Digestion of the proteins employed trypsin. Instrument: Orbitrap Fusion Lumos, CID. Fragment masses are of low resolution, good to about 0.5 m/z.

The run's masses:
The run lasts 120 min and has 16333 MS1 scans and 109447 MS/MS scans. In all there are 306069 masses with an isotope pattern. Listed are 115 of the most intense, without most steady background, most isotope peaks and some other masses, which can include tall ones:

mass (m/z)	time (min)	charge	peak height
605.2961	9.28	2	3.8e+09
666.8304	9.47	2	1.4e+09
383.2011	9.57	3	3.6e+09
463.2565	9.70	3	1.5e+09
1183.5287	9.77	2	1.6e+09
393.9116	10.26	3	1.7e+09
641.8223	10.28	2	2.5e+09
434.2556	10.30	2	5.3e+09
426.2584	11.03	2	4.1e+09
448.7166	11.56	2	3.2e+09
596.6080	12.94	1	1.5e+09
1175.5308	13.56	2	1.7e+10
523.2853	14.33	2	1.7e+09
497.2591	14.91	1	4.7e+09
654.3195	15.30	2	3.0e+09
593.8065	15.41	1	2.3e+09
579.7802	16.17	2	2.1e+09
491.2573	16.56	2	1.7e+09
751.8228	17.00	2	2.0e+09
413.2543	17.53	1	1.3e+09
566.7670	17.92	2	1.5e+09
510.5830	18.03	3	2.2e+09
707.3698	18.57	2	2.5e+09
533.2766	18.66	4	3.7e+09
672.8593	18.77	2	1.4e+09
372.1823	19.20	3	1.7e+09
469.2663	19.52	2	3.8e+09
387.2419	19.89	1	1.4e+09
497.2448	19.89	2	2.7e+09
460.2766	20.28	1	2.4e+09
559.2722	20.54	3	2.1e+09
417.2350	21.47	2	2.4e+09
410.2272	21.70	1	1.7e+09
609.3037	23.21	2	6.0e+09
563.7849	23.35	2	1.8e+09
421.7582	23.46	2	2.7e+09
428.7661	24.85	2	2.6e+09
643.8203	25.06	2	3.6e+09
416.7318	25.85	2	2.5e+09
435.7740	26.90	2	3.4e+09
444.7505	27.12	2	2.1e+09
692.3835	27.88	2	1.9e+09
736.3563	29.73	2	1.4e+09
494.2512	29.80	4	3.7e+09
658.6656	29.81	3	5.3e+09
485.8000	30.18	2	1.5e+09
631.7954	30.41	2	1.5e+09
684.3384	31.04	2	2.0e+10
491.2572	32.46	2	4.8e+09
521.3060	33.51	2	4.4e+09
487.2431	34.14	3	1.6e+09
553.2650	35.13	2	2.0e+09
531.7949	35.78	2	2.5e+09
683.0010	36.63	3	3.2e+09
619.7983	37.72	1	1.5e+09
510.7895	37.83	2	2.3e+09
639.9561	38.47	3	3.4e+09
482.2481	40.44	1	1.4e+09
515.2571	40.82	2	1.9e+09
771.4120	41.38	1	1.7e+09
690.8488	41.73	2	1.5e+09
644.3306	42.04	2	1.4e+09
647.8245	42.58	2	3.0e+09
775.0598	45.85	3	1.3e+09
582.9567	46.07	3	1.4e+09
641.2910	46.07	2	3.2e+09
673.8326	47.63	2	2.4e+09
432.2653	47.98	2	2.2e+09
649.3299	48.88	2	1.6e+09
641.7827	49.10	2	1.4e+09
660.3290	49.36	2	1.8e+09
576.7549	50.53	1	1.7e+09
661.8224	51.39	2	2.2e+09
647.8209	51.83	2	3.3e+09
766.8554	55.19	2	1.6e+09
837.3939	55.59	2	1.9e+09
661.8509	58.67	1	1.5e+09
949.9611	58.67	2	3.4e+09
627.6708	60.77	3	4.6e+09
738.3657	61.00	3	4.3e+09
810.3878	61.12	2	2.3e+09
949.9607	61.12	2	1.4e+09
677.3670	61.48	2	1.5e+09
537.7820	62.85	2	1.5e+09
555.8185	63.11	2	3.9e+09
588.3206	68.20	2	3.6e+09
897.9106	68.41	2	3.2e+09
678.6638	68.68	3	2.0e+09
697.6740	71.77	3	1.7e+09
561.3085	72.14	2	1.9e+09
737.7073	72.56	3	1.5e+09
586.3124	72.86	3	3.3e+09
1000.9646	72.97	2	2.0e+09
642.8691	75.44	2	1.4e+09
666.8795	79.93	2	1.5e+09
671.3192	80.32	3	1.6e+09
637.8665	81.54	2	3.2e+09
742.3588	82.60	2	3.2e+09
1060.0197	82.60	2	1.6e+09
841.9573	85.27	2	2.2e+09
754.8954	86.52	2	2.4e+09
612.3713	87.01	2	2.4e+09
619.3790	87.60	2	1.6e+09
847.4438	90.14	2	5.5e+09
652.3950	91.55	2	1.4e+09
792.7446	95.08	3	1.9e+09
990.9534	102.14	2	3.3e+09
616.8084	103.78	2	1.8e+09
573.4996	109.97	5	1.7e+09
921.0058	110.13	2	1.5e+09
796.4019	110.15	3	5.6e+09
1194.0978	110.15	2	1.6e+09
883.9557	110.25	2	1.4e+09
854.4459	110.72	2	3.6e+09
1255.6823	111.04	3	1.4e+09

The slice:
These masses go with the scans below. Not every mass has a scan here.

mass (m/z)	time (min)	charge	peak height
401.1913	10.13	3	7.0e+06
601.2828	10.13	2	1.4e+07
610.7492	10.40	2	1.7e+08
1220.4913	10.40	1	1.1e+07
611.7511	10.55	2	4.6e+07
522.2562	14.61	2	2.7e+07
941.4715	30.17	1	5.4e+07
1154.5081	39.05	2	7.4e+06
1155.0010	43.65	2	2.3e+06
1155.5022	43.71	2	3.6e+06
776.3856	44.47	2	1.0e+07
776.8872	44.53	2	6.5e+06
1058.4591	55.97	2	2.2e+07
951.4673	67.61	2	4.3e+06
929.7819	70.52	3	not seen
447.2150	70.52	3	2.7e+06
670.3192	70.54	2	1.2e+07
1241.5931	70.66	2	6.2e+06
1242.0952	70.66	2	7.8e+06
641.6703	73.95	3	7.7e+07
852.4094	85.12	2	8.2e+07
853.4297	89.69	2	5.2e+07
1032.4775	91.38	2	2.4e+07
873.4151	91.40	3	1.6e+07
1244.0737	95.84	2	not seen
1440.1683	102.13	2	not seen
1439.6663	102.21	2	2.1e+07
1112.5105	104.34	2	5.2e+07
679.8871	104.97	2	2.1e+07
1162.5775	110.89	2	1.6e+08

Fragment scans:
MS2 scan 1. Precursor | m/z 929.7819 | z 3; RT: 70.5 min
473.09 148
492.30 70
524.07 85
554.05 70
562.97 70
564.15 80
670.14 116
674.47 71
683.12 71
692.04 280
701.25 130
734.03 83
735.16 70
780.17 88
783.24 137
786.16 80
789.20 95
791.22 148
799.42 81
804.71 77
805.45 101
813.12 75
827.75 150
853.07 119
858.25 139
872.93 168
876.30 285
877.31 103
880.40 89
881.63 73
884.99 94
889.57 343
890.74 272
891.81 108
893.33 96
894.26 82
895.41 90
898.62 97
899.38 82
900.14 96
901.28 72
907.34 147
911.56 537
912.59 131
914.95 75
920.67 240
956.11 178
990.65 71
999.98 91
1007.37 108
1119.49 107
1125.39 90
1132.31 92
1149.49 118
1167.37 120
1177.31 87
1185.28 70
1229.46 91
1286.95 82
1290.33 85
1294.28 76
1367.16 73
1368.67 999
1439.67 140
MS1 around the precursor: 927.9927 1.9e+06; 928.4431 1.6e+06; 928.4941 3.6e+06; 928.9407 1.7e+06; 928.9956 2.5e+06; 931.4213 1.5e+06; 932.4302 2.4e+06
Fragment matches: 789.20 y7 | 876.30 y8 | 1007.37 y9 | 780.17 y14++ | 1119.49 y20++ | 1286.95 y23++ | 805.45 b14++ | 956.11 b17++ | 1185.28 b21++ | 674.47 b12-H2O++ | 858.25 y23+++ or y8-H2O | 877.31 y8 13C
Top candidate: LTGYDHVISIEHEDGLMSQNEGLTK at M+1 - 99%

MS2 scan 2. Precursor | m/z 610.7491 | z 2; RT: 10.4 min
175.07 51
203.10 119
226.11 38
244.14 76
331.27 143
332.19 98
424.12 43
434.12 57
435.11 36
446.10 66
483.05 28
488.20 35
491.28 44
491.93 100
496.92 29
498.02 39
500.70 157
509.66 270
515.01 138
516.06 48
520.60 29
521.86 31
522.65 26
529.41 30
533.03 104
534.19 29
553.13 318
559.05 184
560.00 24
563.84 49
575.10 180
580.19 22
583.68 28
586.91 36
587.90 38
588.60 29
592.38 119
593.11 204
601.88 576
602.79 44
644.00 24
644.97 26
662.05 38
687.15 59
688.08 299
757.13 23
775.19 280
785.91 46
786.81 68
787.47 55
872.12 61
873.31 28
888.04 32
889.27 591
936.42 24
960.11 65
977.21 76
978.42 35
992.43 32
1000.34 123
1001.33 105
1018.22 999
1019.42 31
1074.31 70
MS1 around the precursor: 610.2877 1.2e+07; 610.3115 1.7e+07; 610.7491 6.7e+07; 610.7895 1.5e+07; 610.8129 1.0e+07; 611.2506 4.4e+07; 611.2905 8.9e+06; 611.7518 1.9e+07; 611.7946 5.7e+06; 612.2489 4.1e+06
Fragment matches: 244.14 y2 | 331.27 y3 | 559.05 y4 | 688.08 y5 | 775.19 y6 | 889.27 y7 | 1018.22 y8 | 509.66 y8++ | 575.10 y9++ | 203.10 b2 | 446.10 b4 | 533.03 b5 | 662.05 b6 | 977.21 b8 | 1074.31 b9 | 226.11 y2-H2O | 757.13 y6-H2O | 1000.34 y8-H2O | 500.70 y8-H2O++ | 515.01 b5-H2O | 644.00 b6-H2O | 960.11 b8-NH3 | 175.07 a2 | 601.88 precursor-H2O++ | 534.19 b5 13C | 560.00 y4 13C | 1019.42 y8 13C
Top candidate: AMENSEC[+125.0477]SPK - 99%

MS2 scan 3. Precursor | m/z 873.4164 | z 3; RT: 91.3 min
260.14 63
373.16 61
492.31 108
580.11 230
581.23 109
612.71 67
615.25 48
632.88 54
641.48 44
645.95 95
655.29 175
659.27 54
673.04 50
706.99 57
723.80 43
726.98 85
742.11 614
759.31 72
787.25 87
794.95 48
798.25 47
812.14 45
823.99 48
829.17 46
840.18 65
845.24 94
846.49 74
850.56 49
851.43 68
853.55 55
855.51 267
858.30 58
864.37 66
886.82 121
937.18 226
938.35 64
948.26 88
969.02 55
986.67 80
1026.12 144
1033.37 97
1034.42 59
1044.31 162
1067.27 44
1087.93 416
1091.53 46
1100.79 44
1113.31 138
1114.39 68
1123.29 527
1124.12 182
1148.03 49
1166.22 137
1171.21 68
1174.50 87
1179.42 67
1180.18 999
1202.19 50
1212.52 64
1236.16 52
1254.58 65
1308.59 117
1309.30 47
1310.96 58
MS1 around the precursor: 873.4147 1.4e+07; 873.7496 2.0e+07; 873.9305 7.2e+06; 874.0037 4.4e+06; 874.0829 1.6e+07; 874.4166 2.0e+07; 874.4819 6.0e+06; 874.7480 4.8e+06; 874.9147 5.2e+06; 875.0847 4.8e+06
Fragment matches: 787.25 y8 | 1033.37 y10 | 1308.59 y12 | 858.30 y16++ | 886.82 y17++ | 937.18 y18++ | 1087.93 y21++ | 1123.29 y22++ | 1180.18 y23++ | 260.14 b2 | 373.16 b3 | 1100.79 b21++ | 829.17 b8-NH3 | 645.95 y12-H2O++ or b6 | 655.29 y7-H2O or y12++ | 1044.31 b20++ or y20++ | 1034.42 y10 13C
Top candidate: MQIASDVTGNHGVFQDMNAAIEAAK - 99%

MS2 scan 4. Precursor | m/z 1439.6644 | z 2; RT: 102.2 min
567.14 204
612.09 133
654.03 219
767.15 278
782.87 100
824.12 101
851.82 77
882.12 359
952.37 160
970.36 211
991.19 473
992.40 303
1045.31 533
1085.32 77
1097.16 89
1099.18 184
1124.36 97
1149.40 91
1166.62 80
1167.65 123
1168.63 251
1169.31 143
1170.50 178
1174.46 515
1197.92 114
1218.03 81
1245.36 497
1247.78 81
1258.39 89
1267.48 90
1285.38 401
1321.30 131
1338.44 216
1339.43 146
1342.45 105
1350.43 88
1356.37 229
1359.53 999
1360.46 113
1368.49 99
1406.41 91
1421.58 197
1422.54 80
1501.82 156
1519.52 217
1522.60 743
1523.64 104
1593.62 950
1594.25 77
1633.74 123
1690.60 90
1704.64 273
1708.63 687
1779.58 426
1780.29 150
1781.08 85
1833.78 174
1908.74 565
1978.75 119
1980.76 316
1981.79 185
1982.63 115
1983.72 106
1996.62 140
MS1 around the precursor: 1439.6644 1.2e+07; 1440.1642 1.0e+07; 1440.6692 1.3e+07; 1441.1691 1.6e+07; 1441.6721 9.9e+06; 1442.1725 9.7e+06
Fragment matches: 567.14 y5 | 654.03 y6 | 767.15 y7 | 882.12 y8 | 1045.31 y9 | 1174.46 y10 | 1245.36 y11 | 1359.53 y12 | 1522.60 y13 | 1593.62 y14 | 1708.63 y15 | 1779.58 y16 | 1908.74 y17 | 1197.92 y21++ | 612.09 b6 | 970.36 b9 | 1099.18 b10 | 1170.50 b11 | 1285.38 b12 | 1356.37 b13 | 1519.52 b14 | 1633.74 b15 | 1704.64 b16 | 1833.78 b17 | 1996.62 b18 | 1342.45 y12-NH3 | 1690.60 y15-H2O | 824.12 b8-NH3 | 952.37 b9-H2O | 1267.48 b12-H2O | 1338.44 b13-H2O | 1978.75 b18-H2O | 1339.43 b13-H2O 13C | 1360.46 y12 13C | 1523.64 y13 13C
Top candidate: AEGLIQTQEEADAYNAEYDLSYISGK - 99%

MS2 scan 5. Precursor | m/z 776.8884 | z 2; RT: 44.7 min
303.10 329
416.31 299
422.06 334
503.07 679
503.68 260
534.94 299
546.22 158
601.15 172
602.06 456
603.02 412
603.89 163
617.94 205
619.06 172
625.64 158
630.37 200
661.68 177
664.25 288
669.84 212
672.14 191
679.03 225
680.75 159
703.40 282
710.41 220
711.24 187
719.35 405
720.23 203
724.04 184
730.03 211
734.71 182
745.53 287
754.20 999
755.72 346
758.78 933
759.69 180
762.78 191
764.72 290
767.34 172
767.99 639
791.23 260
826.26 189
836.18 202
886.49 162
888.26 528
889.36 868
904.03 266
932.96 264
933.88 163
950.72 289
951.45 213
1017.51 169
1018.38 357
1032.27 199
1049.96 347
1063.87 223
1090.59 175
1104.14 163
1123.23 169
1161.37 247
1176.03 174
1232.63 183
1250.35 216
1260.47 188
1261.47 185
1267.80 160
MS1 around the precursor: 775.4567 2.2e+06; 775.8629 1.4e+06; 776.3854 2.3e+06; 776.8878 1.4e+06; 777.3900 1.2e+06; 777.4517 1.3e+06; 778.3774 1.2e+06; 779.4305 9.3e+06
Fragment matches: 303.10 y3 | 503.07 y5 | 602.06 y6 | 888.26 y9 | 1017.51 y10 | 630.37 y12++ | 422.06 b3 | 664.25 b5 | 416.31 y4 or y8++ | 767.34 precursor-H2O++
Top candidate: YEELEGTQVSIAGR at M+1 - 99%

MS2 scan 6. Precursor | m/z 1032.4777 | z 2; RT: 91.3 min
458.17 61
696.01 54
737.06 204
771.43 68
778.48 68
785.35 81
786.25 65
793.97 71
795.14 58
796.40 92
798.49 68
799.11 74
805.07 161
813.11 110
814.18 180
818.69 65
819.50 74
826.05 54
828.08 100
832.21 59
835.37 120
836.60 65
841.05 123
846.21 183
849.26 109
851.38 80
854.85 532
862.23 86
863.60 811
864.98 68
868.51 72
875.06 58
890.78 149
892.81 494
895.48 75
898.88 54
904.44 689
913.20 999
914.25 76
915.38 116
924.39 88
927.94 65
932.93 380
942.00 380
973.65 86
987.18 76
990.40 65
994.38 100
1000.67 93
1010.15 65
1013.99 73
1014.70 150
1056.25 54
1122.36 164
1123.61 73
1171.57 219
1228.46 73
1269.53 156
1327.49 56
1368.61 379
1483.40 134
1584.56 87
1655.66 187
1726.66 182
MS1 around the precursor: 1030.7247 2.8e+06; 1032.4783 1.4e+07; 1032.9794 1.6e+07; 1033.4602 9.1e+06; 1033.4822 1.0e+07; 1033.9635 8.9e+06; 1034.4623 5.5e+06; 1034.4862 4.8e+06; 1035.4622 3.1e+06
Fragment matches: 696.01 y7 | 1171.57 y11 | 1327.49 y13 | 737.06 b6 | 994.38 b9 | 1122.36 b10 | 1269.53 b11 | 1368.61 b12 | 1483.40 b13 | 1584.56 b14 | 1655.66 b15 | 1726.66 b16 | 863.60 b16++ | 913.20 b17++ | 924.39 y9-H2O | 904.44 b17-H2O++ | 932.93 b18-H2O++ | 942.00 b18++ or y9
Top candidate: AHC[+125.0477]SNVGVTQFVDTAAVGY - 99%

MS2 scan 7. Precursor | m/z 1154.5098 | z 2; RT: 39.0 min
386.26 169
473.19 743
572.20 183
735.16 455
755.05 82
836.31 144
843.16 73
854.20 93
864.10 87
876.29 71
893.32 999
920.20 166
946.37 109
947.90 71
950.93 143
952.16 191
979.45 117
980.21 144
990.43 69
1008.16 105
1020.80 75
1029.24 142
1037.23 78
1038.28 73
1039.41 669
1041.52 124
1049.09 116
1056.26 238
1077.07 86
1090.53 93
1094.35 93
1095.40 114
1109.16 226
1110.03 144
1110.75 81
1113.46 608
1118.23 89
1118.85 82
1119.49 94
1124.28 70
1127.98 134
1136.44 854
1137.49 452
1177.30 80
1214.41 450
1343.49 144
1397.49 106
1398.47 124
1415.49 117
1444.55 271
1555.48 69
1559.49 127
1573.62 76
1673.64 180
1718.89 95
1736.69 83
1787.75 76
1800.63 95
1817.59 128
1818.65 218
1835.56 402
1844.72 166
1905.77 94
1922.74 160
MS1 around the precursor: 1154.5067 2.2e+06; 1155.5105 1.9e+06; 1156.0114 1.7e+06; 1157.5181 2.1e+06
Fragment matches: 386.26 y3 | 473.19 y4 | 572.20 y5 | 735.16 y6 | 836.31 y7 | 893.32 y8 | 1056.26 y9 | 1113.46 y10 | 1214.41 y11 | 1343.49 y12 | 1444.55 y13 | 1559.49 y14 | 1673.64 y15 | 1787.75 y16 | 1844.72 y17 | 864.10 b8 | 1094.35 b10 | 1415.49 b13 | 1573.62 b15 | 1736.69 b16 | 1835.56 b17 | 1922.74 b18 | 876.29 y8-NH3 | 1039.41 y9-NH3 | 1095.40 y10-H2O | 1177.30 b11-H2O | 1397.49 b13-H2O | 1398.47 b13-NH3 | 1555.48 b15-H2O | 1817.59 b17-H2O | 1818.65 b17-NH3
Top candidate: YSVNGNNDTETGYGTYVSPNR - 99%

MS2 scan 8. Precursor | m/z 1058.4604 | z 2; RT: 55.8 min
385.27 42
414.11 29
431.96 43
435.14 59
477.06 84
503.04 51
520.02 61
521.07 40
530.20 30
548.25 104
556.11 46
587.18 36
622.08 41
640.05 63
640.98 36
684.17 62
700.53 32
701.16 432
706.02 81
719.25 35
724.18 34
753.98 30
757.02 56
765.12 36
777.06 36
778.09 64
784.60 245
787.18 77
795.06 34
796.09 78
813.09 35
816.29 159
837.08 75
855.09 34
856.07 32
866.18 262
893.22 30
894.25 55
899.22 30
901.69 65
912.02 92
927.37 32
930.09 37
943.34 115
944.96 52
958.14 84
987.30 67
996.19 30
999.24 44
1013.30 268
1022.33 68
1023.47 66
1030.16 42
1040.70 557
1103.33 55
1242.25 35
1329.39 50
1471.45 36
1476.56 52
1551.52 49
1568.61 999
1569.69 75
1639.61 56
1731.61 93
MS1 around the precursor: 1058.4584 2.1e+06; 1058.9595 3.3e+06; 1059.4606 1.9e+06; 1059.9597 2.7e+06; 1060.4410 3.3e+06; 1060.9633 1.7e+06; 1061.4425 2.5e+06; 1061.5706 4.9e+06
Fragment matches: 477.06 y4 | 640.05 y5 | 787.18 y6 | 1013.30 y8 | 1471.45 y12 | 1568.61 y13 | 784.60 y13++ | 1731.61 y14 | 866.18 y14++ | 958.14 y16++ | 548.25 b5 | 1103.33 b10 | 1329.39 b12 | 1476.56 b13 | 1639.61 b14 | 899.22 y7-NH3 | 996.19 y8-NH3 | 1551.52 y13-NH3 | 530.20 b5-H2O | 1569.69 y13 13C
Top candidate: AEIAYPNDNDPEFYTDNK - 99%

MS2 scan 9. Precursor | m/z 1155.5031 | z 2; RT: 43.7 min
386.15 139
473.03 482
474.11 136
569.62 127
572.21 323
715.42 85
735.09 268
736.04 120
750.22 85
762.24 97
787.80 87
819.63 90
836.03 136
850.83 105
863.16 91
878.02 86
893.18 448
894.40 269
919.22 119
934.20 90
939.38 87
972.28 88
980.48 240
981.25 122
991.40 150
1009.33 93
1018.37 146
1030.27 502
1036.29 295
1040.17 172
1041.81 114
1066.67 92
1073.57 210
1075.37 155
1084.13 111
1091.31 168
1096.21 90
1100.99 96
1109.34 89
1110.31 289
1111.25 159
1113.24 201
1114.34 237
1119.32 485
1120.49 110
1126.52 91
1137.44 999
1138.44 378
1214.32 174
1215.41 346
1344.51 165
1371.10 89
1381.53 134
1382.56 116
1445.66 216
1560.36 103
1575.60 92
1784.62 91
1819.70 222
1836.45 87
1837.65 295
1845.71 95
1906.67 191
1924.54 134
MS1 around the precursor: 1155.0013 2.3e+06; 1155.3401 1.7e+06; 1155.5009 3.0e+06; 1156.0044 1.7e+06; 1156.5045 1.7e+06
Fragment matches: 386.15 y3 | 473.03 y4 | 572.21 y5 | 735.09 y6 | 836.03 y7 | 893.18 y8 | 1113.24 y10 | 1214.32 y11 | 980.48 y18++ | 1030.27 y19++ | 1073.57 y20++ | 750.22 b7 | 1836.45 b17 | 1096.21 y10-NH3 | 1906.67 b18-NH3 | 474.11 y4 13C | 736.04 y6 13C
Top candidate: YSVN[+0.9840]GNNDTETGYGTYVSPNR at M+1 - 35% / YSVNGNN[+0.9840]DTETGYGTYVSPNR at M+1 - 25% / YSVNGN[+0.9840]NDTETGYGTYVSPNR at M+1 - 10%

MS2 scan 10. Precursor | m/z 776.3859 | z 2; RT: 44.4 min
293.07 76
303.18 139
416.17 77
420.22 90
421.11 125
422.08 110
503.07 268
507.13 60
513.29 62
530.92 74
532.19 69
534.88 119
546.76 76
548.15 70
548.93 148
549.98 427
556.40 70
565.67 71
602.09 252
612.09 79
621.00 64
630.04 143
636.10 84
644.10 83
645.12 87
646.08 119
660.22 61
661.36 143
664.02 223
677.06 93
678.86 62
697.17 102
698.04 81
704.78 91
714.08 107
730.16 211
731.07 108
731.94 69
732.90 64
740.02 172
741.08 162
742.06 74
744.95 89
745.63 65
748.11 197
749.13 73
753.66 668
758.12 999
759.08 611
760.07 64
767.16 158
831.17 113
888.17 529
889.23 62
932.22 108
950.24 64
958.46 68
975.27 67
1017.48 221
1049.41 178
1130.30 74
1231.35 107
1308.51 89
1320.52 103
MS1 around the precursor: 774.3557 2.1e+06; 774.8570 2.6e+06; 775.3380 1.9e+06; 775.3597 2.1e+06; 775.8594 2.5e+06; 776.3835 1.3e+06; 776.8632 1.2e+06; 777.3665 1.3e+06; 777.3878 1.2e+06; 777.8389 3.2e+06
Fragment matches: 303.18 y3 | 503.07 y5 | 602.09 y6 | 730.16 y7 | 831.17 y8 | 888.17 y9 | 1017.48 y10 | 1130.30 y11 | 565.67 y11++ | 630.04 y12++ | 293.07 b2 | 534.88 b4 | 664.02 b5 | 950.24 b8 | 1049.41 b9 | 1320.52 b12 | 646.08 b5-H2O | 932.22 b8-H2O | 1231.35 b11-H2O | 507.13 a4 | 636.10 a5 | 767.16 precursor-H2O++ | 731.07 y7 13C | 889.23 y9 13C
Top candidate: YEELEGTQVSIAGR - 99%

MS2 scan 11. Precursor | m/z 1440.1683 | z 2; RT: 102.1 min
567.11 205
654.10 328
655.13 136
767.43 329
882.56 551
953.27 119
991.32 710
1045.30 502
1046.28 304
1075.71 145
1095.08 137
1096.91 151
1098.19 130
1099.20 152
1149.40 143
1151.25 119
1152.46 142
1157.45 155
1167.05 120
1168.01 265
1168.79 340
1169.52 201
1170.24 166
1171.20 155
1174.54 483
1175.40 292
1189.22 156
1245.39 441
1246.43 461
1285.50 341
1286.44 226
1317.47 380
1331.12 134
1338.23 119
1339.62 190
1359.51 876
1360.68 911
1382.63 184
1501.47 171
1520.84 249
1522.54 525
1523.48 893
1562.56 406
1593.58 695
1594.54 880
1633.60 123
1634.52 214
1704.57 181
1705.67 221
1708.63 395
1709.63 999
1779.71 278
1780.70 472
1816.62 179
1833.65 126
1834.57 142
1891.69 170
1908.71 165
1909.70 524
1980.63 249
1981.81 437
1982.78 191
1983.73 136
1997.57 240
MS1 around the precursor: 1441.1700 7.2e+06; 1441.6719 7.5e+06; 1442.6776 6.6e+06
Fragment matches: 567.11 y5 | 654.10 y6 | 767.43 y7 | 882.56 y8 | 1045.30 y9 | 1174.54 y10 | 1245.39 y11 | 1359.51 y12 | 1522.54 y13 | 1593.58 y14 | 1708.63 y15 | 1779.71 y16 | 1908.71 y17 | 1099.20 b10 | 1170.24 b11 | 1285.50 b12 | 1633.60 b15 | 1704.57 b16 | 1833.65 b17 | 1157.45 y10-NH3 | 1891.69 y17-NH3 | 953.27 b9-NH3 | 1152.46 b11-H2O | 1501.47 b14-H2O | 1816.62 b17-NH3 | 1339.62 y24++ or b13-NH3 | 655.13 y6 13C | 1046.28 y9 13C | 1171.20 b11 13C | 1175.40 y10 13C | 1286.44 b12 13C | 1360.68 y12 13C | 1705.67 b16 13C | 1834.57 b17 13C
Top candidate: AEGLIQTQEEADAYNAEYDLSYISGK at M+1 - 99%

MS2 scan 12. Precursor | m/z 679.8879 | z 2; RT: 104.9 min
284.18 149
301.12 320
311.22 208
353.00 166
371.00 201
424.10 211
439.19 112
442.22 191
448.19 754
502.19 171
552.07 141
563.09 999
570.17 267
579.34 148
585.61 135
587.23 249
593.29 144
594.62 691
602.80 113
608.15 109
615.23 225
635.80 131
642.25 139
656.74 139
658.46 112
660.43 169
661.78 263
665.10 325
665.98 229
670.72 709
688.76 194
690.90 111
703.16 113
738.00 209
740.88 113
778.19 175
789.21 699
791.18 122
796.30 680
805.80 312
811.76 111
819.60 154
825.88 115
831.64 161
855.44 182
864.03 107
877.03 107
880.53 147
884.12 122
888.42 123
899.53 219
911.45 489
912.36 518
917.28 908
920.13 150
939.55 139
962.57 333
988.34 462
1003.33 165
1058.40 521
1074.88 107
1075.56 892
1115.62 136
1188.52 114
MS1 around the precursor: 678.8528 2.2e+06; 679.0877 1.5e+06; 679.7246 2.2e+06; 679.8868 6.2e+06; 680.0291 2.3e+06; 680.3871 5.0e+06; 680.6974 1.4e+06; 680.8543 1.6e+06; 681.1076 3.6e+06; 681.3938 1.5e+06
Fragment matches: 301.12 y3 | 448.19 y4 | 563.09 y5 | 789.21 y7 | 917.28 y8 | 988.34 y9 | 1075.56 y10 | 1188.52 y11 | 594.62 y11++ | 284.18 b3 | 371.00 b4 | 442.22 b5 | 570.17 b6 | 796.30 b8 | 911.45 b9 | 1058.40 b10 | 1115.62 b11 | 353.00 b4-H2O | 424.10 b5-H2O | 552.07 b6-H2O | 670.72 precursor-H2O++
Top candidate: GLLSAQILDFGPK - 99%

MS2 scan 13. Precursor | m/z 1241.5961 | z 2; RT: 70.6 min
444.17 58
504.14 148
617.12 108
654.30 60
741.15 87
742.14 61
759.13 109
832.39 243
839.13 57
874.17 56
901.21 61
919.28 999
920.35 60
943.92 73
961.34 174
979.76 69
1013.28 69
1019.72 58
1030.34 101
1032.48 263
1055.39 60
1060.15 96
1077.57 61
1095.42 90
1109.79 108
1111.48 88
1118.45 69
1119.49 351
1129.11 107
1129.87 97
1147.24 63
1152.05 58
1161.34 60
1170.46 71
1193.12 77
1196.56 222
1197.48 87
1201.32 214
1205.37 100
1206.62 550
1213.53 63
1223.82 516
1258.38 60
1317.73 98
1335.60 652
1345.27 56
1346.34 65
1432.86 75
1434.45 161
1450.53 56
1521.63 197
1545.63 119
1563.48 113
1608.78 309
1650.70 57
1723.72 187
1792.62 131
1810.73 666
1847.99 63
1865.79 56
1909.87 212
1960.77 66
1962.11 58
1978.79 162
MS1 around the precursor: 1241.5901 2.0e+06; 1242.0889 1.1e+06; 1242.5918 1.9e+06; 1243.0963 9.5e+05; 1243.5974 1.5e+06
Fragment matches: 504.14 y5 | 617.12 y6 | 832.39 y8 | 919.28 y9 | 1032.48 y10 | 1119.49 y11 | 1206.62 y12 | 1335.60 y13 | 1434.45 y14 | 1521.63 y15 | 1608.78 y16 | 1723.72 y17 | 1810.73 y18 | 1909.87 y19 | 444.17 b4 | 759.13 b7 | 874.17 b8 | 961.34 b9 | 1450.53 b14 | 1563.48 b15 | 1650.70 b16 | 1865.79 b18 | 1978.79 b19 | 1118.45 y22-H2O++ | 654.30 b6-H2O | 741.15 b7-H2O | 1030.34 b10-H2O | 1258.38 b12-H2O | 1346.34 b13-NH3 | 1545.63 b15-H2O | 1960.77 b19-H2O | 920.35 y9 13C
Top candidate: LDNTEVSDSSVESSISSQLAASQK - 99%

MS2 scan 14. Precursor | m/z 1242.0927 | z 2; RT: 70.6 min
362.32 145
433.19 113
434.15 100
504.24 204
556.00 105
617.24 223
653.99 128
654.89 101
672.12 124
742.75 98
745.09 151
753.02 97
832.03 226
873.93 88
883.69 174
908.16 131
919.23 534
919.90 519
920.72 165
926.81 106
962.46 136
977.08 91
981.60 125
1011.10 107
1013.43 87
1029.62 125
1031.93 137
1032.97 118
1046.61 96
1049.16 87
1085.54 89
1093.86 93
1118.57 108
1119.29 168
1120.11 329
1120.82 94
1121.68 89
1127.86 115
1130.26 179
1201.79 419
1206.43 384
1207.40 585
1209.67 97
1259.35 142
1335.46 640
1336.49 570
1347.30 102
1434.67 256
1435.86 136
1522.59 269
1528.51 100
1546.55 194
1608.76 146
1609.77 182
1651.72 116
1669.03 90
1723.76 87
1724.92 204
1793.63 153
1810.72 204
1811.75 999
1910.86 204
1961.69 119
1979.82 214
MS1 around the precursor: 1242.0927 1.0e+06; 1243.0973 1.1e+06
Against scan 13, this peptide measures about 0.99 Da heavier. Recurring here: that scan's y9, y11, y12, y13, y14, y16, y17 and y18.
Fragment matches: 433.19 y4 | 504.24 y5 | 617.24 y6 | 745.09 y7 | 919.23 y9 | 1119.29 y11 | 1206.43 y12 | 1335.46 y13 | 1434.67 y14 | 1608.76 y16 | 1723.76 y17 | 1810.72 y18 | 1127.86 y22++ | 962.46 b9 | 1049.16 b10 | 1651.72 b16 | 1979.82 b19 | 1793.63 y18-NH3 | 556.00 b5-H2O | 1130.26 b11-H2O | 1259.35 b12-H2O | 1347.30 b13-NH3 | 1546.55 b15-H2O | 1961.69 b19-H2O | 1336.49 y13 13C | 1435.86 y14 13C | 1609.77 y16 13C
Top candidate: LDN[+0.9840]TEVSDSSVESSISSQLAASQK - 70% / LDNTEVSDSSVESSISSQLAASQK at M+1 - 20%

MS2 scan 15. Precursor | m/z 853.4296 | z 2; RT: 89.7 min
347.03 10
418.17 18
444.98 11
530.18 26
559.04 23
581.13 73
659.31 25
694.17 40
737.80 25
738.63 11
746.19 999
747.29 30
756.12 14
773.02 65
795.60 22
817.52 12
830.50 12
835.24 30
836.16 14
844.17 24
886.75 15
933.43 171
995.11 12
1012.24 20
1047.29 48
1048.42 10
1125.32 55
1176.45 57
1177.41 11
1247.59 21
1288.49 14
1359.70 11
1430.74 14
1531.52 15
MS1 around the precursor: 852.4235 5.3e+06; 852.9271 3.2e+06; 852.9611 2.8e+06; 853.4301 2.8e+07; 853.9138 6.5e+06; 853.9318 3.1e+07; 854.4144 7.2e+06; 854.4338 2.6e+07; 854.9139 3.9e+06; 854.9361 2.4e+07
Fragment matches: 347.03 y3 | 418.17 y4 | 581.13 y5 | 694.17 y6 | 933.43 y9 | 1047.29 y10 | 1176.45 y11 | 1247.59 y12 | 746.19 y14++ | 795.60 y15++ | 530.18 b5 | 659.31 b6 | 773.02 b7 | 1012.24 b10 | 1125.32 b11 | 1288.49 b12 | 1531.52 b15 | 844.17 precursor-H2O++ | 1048.42 y10 13C | 1177.41 y11 13C
Top candidate: DVPFAENPAAIYAATR - 99%

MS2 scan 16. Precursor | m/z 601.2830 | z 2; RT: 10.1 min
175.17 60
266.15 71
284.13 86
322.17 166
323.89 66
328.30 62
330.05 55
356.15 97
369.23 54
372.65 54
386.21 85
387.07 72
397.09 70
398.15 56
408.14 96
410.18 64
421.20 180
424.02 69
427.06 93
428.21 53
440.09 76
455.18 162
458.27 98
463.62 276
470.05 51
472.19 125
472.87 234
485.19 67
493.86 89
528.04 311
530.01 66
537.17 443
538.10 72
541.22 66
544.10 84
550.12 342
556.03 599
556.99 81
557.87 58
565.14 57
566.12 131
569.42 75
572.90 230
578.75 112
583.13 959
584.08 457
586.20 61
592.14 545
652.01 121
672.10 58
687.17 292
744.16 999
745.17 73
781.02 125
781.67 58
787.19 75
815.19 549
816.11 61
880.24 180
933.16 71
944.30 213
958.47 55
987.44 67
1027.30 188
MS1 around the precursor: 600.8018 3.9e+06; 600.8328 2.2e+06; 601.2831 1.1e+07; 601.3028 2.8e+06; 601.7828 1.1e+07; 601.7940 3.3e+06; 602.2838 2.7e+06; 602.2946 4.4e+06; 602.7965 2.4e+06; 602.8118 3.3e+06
Fragment matches: 322.17 y2 | 421.20 y3 | 550.12 y4 | 687.17 y5 | 744.16 y6 | 372.65 y6++ | 815.19 y7 | 408.14 y7++ | 944.30 y8 | 472.87 y8++ | 537.17 y9++ | 572.90 y10++ | 458.27 b5 | 652.01 b7 | 781.02 b8 | 880.24 b9 | 1027.30 b10 | 463.62 y8-H2O++ | 440.09 b5-H2O | 592.14 precursor-H2O++ | 745.17 y6 13C | 816.11 y7 13C
Top candidate: GAEEAGHEVFR - 99%

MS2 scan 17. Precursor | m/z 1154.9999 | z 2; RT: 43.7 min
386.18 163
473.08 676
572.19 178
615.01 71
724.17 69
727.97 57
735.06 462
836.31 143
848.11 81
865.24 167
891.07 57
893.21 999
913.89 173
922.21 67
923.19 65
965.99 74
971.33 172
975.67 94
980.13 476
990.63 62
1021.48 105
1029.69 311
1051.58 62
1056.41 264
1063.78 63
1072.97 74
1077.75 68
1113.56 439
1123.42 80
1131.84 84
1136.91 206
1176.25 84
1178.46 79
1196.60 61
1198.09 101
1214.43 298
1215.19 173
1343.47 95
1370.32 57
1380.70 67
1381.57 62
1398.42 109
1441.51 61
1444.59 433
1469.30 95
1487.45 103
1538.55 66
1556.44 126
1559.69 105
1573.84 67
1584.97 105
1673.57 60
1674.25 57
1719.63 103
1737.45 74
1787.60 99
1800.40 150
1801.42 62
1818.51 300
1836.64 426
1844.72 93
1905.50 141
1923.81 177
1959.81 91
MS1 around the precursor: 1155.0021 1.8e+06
Relative to scan 7, this peptide measures about 0.98 Da heavier. Shared peaks include scan 7's y10, y11, y12, y13, y14, y15, y16 and y17.
Fragment matches: 386.18 y3 | 473.08 y4 | 572.19 y5 | 735.06 y6 | 836.31 y7 | 893.21 y8 | 1056.41 y9 | 1113.56 y10 | 1214.43 y11 | 1343.47 y12 | 1444.59 y13 | 1559.69 y14 | 1673.57 y15 | 1787.60 y16 | 1844.72 y17 | 1959.81 y18 | 980.13 y18++ | 1029.69 y19++ | 865.24 b8 | 1737.45 b16 | 1836.64 b17 | 1923.81 b18 | 913.89 y17-H2O++ | 971.33 y18-H2O++ | 848.11 b8-NH3 | 1178.46 b11-H2O | 1398.42 b13-H2O | 1556.44 b15-H2O | 1719.63 b16-H2O | 1818.51 b17-H2O | 1905.50 b18-H2O
Top candidate: YSVN[+0.9840]GNNDTETGYGTYVSPNR - 85% / YSVNGN[+0.9840]NDTETGYGTYVSPNR - 5%

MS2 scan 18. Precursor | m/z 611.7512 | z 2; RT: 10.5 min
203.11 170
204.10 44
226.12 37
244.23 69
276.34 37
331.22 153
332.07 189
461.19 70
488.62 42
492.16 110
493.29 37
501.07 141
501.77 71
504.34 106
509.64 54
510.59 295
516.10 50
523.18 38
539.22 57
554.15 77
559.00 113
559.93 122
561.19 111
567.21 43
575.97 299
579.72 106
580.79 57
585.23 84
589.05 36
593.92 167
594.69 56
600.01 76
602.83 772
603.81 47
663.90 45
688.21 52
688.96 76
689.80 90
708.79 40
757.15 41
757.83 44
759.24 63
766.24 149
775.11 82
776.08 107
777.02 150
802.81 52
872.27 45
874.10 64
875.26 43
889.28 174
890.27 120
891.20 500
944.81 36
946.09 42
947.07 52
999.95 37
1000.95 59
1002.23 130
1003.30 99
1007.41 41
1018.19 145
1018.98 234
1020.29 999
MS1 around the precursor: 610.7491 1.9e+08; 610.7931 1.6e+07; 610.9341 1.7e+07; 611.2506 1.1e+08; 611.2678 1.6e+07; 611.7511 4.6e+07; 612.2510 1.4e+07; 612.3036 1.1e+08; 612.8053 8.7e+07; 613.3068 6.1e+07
Fragment matches: 244.23 y2 | 331.22 y3 | 559.00 y4 | 688.21 y5 | 775.11 y6 | 889.28 y7 | 1018.19 y8 | 509.64 y8++ | 203.11 b2 | 332.07 b3 | 226.12 y2-H2O | 516.10 b5-NH3
Top candidate: AMENSEC[+125.0477]SPK at M+2 - 99%

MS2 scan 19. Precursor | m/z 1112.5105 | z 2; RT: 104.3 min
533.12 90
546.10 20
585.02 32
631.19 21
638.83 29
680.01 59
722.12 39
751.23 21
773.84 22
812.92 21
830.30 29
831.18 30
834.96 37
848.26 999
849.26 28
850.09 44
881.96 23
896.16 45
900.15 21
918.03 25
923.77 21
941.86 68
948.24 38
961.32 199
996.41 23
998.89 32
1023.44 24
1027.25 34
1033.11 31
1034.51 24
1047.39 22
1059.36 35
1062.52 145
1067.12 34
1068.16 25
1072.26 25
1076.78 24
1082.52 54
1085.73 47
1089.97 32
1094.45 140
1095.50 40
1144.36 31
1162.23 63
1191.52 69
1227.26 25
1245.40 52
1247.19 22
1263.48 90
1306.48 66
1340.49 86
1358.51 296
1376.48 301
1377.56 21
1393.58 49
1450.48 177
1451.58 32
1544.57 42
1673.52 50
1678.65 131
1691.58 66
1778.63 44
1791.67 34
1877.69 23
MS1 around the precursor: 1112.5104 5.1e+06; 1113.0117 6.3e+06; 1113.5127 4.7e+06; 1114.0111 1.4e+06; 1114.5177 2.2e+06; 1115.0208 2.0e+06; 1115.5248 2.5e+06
Fragment matches: 533.12 y5 | 751.23 y7 | 848.26 y8 | 961.32 y9 | 1062.52 y10 | 1191.52 y11 | 1306.48 y12 | 1393.58 y13 | 1450.48 y14 | 1678.65 y15 | 1791.67 y16 | 996.41 y18++ | 546.10 b5 | 831.18 b7 | 1033.11 b9 | 1162.23 b10 | 1263.48 b11 | 1376.48 b12 | 1544.57 b14 | 1691.58 b15 | 1778.63 b16 | 1877.69 b17 | 830.30 y8-H2O | 900.15 b8-H2O | 1144.36 b10-H2O | 1245.40 b11-H2O | 1358.51 b12-H2O | 1673.52 b15-H2O | 849.26 y8 13C | 1377.56 b12 13C | 1451.58 y14 13C
Top candidate: TMAELC[+125.0477]GSDETLPAFSVEAK - 99%

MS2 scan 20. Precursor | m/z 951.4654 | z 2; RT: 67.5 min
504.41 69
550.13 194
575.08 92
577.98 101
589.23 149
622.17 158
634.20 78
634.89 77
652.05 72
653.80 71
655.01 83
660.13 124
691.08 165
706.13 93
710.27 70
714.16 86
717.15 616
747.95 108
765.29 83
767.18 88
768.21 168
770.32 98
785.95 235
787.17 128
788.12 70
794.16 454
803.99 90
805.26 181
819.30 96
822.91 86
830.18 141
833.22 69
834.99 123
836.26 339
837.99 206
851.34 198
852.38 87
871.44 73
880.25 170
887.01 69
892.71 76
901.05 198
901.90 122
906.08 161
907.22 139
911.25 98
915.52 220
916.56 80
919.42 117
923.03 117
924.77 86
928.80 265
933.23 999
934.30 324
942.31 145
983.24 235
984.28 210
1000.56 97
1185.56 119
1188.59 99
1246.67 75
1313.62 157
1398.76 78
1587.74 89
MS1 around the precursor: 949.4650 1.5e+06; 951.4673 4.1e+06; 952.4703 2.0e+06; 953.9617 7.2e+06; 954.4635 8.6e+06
Fragment matches: none made
Top candidate: no reliable match

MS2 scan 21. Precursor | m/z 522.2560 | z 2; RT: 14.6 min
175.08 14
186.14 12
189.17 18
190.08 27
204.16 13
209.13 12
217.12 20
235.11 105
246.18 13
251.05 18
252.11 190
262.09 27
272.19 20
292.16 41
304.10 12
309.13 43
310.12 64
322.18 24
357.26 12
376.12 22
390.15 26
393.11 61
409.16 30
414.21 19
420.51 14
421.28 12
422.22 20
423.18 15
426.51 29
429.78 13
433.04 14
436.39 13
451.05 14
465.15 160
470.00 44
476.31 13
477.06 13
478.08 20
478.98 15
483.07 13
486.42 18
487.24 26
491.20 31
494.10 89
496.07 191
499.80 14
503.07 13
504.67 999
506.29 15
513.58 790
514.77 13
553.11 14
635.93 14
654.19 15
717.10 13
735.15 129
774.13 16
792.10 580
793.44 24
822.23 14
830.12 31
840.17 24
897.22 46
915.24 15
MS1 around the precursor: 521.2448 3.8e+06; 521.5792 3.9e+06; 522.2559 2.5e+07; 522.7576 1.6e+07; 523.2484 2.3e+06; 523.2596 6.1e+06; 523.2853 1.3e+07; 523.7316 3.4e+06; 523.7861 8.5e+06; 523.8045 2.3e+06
Fragment matches: 390.15 y3 | 491.20 y4 | 735.15 y6 | 792.10 y7 | 465.15 y8++ | 252.11 b2 | 309.13 b3 | 840.17 b7 | 897.22 b8 | 235.11 b2-NH3 | 292.16 b3-NH3 | 513.58 precursor-H2O++
Top candidate: NHGPFTWGK - 99%

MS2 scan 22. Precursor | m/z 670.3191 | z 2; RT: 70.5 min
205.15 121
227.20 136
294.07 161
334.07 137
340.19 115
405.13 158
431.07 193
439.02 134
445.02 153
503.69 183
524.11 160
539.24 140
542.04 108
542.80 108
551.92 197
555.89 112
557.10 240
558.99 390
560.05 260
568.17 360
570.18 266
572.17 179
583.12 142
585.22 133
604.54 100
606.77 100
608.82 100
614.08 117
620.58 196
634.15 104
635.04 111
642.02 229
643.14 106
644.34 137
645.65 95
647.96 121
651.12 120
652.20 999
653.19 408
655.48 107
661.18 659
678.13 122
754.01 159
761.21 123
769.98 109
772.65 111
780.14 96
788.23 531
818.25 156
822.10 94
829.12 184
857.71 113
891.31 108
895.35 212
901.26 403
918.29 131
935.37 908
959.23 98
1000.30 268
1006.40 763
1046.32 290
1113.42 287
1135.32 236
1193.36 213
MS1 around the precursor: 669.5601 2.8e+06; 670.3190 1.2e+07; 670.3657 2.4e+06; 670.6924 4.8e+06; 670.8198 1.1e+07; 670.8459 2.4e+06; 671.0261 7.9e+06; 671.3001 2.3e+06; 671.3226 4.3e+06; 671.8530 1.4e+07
Fragment matches: 294.07 y2 | 431.07 y3 | 788.23 y6 | 935.37 y7 | 1006.40 y8 | 503.69 y8++ | 1135.32 y9 | 568.17 y9++ | 334.07 b3 | 405.13 b4 | 780.14 b7 | 1046.32 b9 | 1193.36 b10 | 918.29 y7-NH3 | 891.31 b8-H2O | 524.11 a5 or b9++ | 661.18 precursor-H2O++
Top candidate: GFEAFDLEHFK - 99%

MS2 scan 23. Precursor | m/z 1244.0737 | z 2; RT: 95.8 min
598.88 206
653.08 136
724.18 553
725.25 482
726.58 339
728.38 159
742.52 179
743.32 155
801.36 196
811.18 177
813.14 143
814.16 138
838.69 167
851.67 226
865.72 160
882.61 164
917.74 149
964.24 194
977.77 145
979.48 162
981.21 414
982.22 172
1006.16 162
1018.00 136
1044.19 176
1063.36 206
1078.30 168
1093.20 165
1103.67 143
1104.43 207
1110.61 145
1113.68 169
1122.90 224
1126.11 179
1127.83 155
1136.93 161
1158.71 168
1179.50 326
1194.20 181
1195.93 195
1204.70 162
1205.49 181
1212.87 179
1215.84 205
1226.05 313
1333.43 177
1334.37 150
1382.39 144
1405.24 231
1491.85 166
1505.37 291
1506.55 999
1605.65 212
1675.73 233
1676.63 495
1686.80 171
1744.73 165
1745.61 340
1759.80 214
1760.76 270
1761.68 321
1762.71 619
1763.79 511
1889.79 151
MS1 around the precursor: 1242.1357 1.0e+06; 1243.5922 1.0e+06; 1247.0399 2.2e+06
Fragment matches: none made
Top candidate: no confident match

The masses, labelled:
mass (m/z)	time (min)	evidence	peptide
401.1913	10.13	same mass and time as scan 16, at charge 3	GAEEAGHEVFR
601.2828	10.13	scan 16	GAEEAGHEVFR
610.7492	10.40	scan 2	AMENSEC[+125.0477]SPK
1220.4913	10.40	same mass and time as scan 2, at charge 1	AMENSEC[+125.0477]SPK
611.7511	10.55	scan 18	AMENSEC[+125.0477]SPK at M+2
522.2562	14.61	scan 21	NHGPFTWGK
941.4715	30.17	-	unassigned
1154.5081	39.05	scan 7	YSVNGNNDTETGYGTYVSPNR
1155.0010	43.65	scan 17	YSVN[+0.9840]GNNDTETGYGTYVSPNR (site uncertain)
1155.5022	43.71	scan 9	YSVN[+0.9840]GNNDTETGYGTYVSPNR at M+1 (only a guess)
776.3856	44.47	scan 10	YEELEGTQVSIAGR
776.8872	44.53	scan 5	YEELEGTQVSIAGR at M+1
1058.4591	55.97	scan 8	AEIAYPNDNDPEFYTDNK
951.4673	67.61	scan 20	unassigned
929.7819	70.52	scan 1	LTGYDHVISIEHEDGLMSQNEGLTK at M+1
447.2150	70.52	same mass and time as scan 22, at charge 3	GFEAFDLEHFK
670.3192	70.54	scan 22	GFEAFDLEHFK
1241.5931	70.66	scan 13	LDNTEVSDSSVESSISSQLAASQK
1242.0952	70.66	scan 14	LDN[+0.9840]TEVSDSSVESSISSQLAASQK (uncertain)
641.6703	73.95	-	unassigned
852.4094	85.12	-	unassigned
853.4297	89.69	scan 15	DVPFAENPAAIYAATR
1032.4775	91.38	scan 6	AHC[+125.0477]SNVGVTQFVDTAAVGY
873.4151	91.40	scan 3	MQIASDVTGNHGVFQDMNAAIEAAK
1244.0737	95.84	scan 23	unassigned
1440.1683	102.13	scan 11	AEGLIQTQEEADAYNAEYDLSYISGK at M+1
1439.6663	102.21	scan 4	AEGLIQTQEEADAYNAEYDLSYISGK
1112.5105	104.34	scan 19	TMAELC[+125.0477]GSDETLPAFSVEAK
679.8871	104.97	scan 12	GLLSAQILDFGPK
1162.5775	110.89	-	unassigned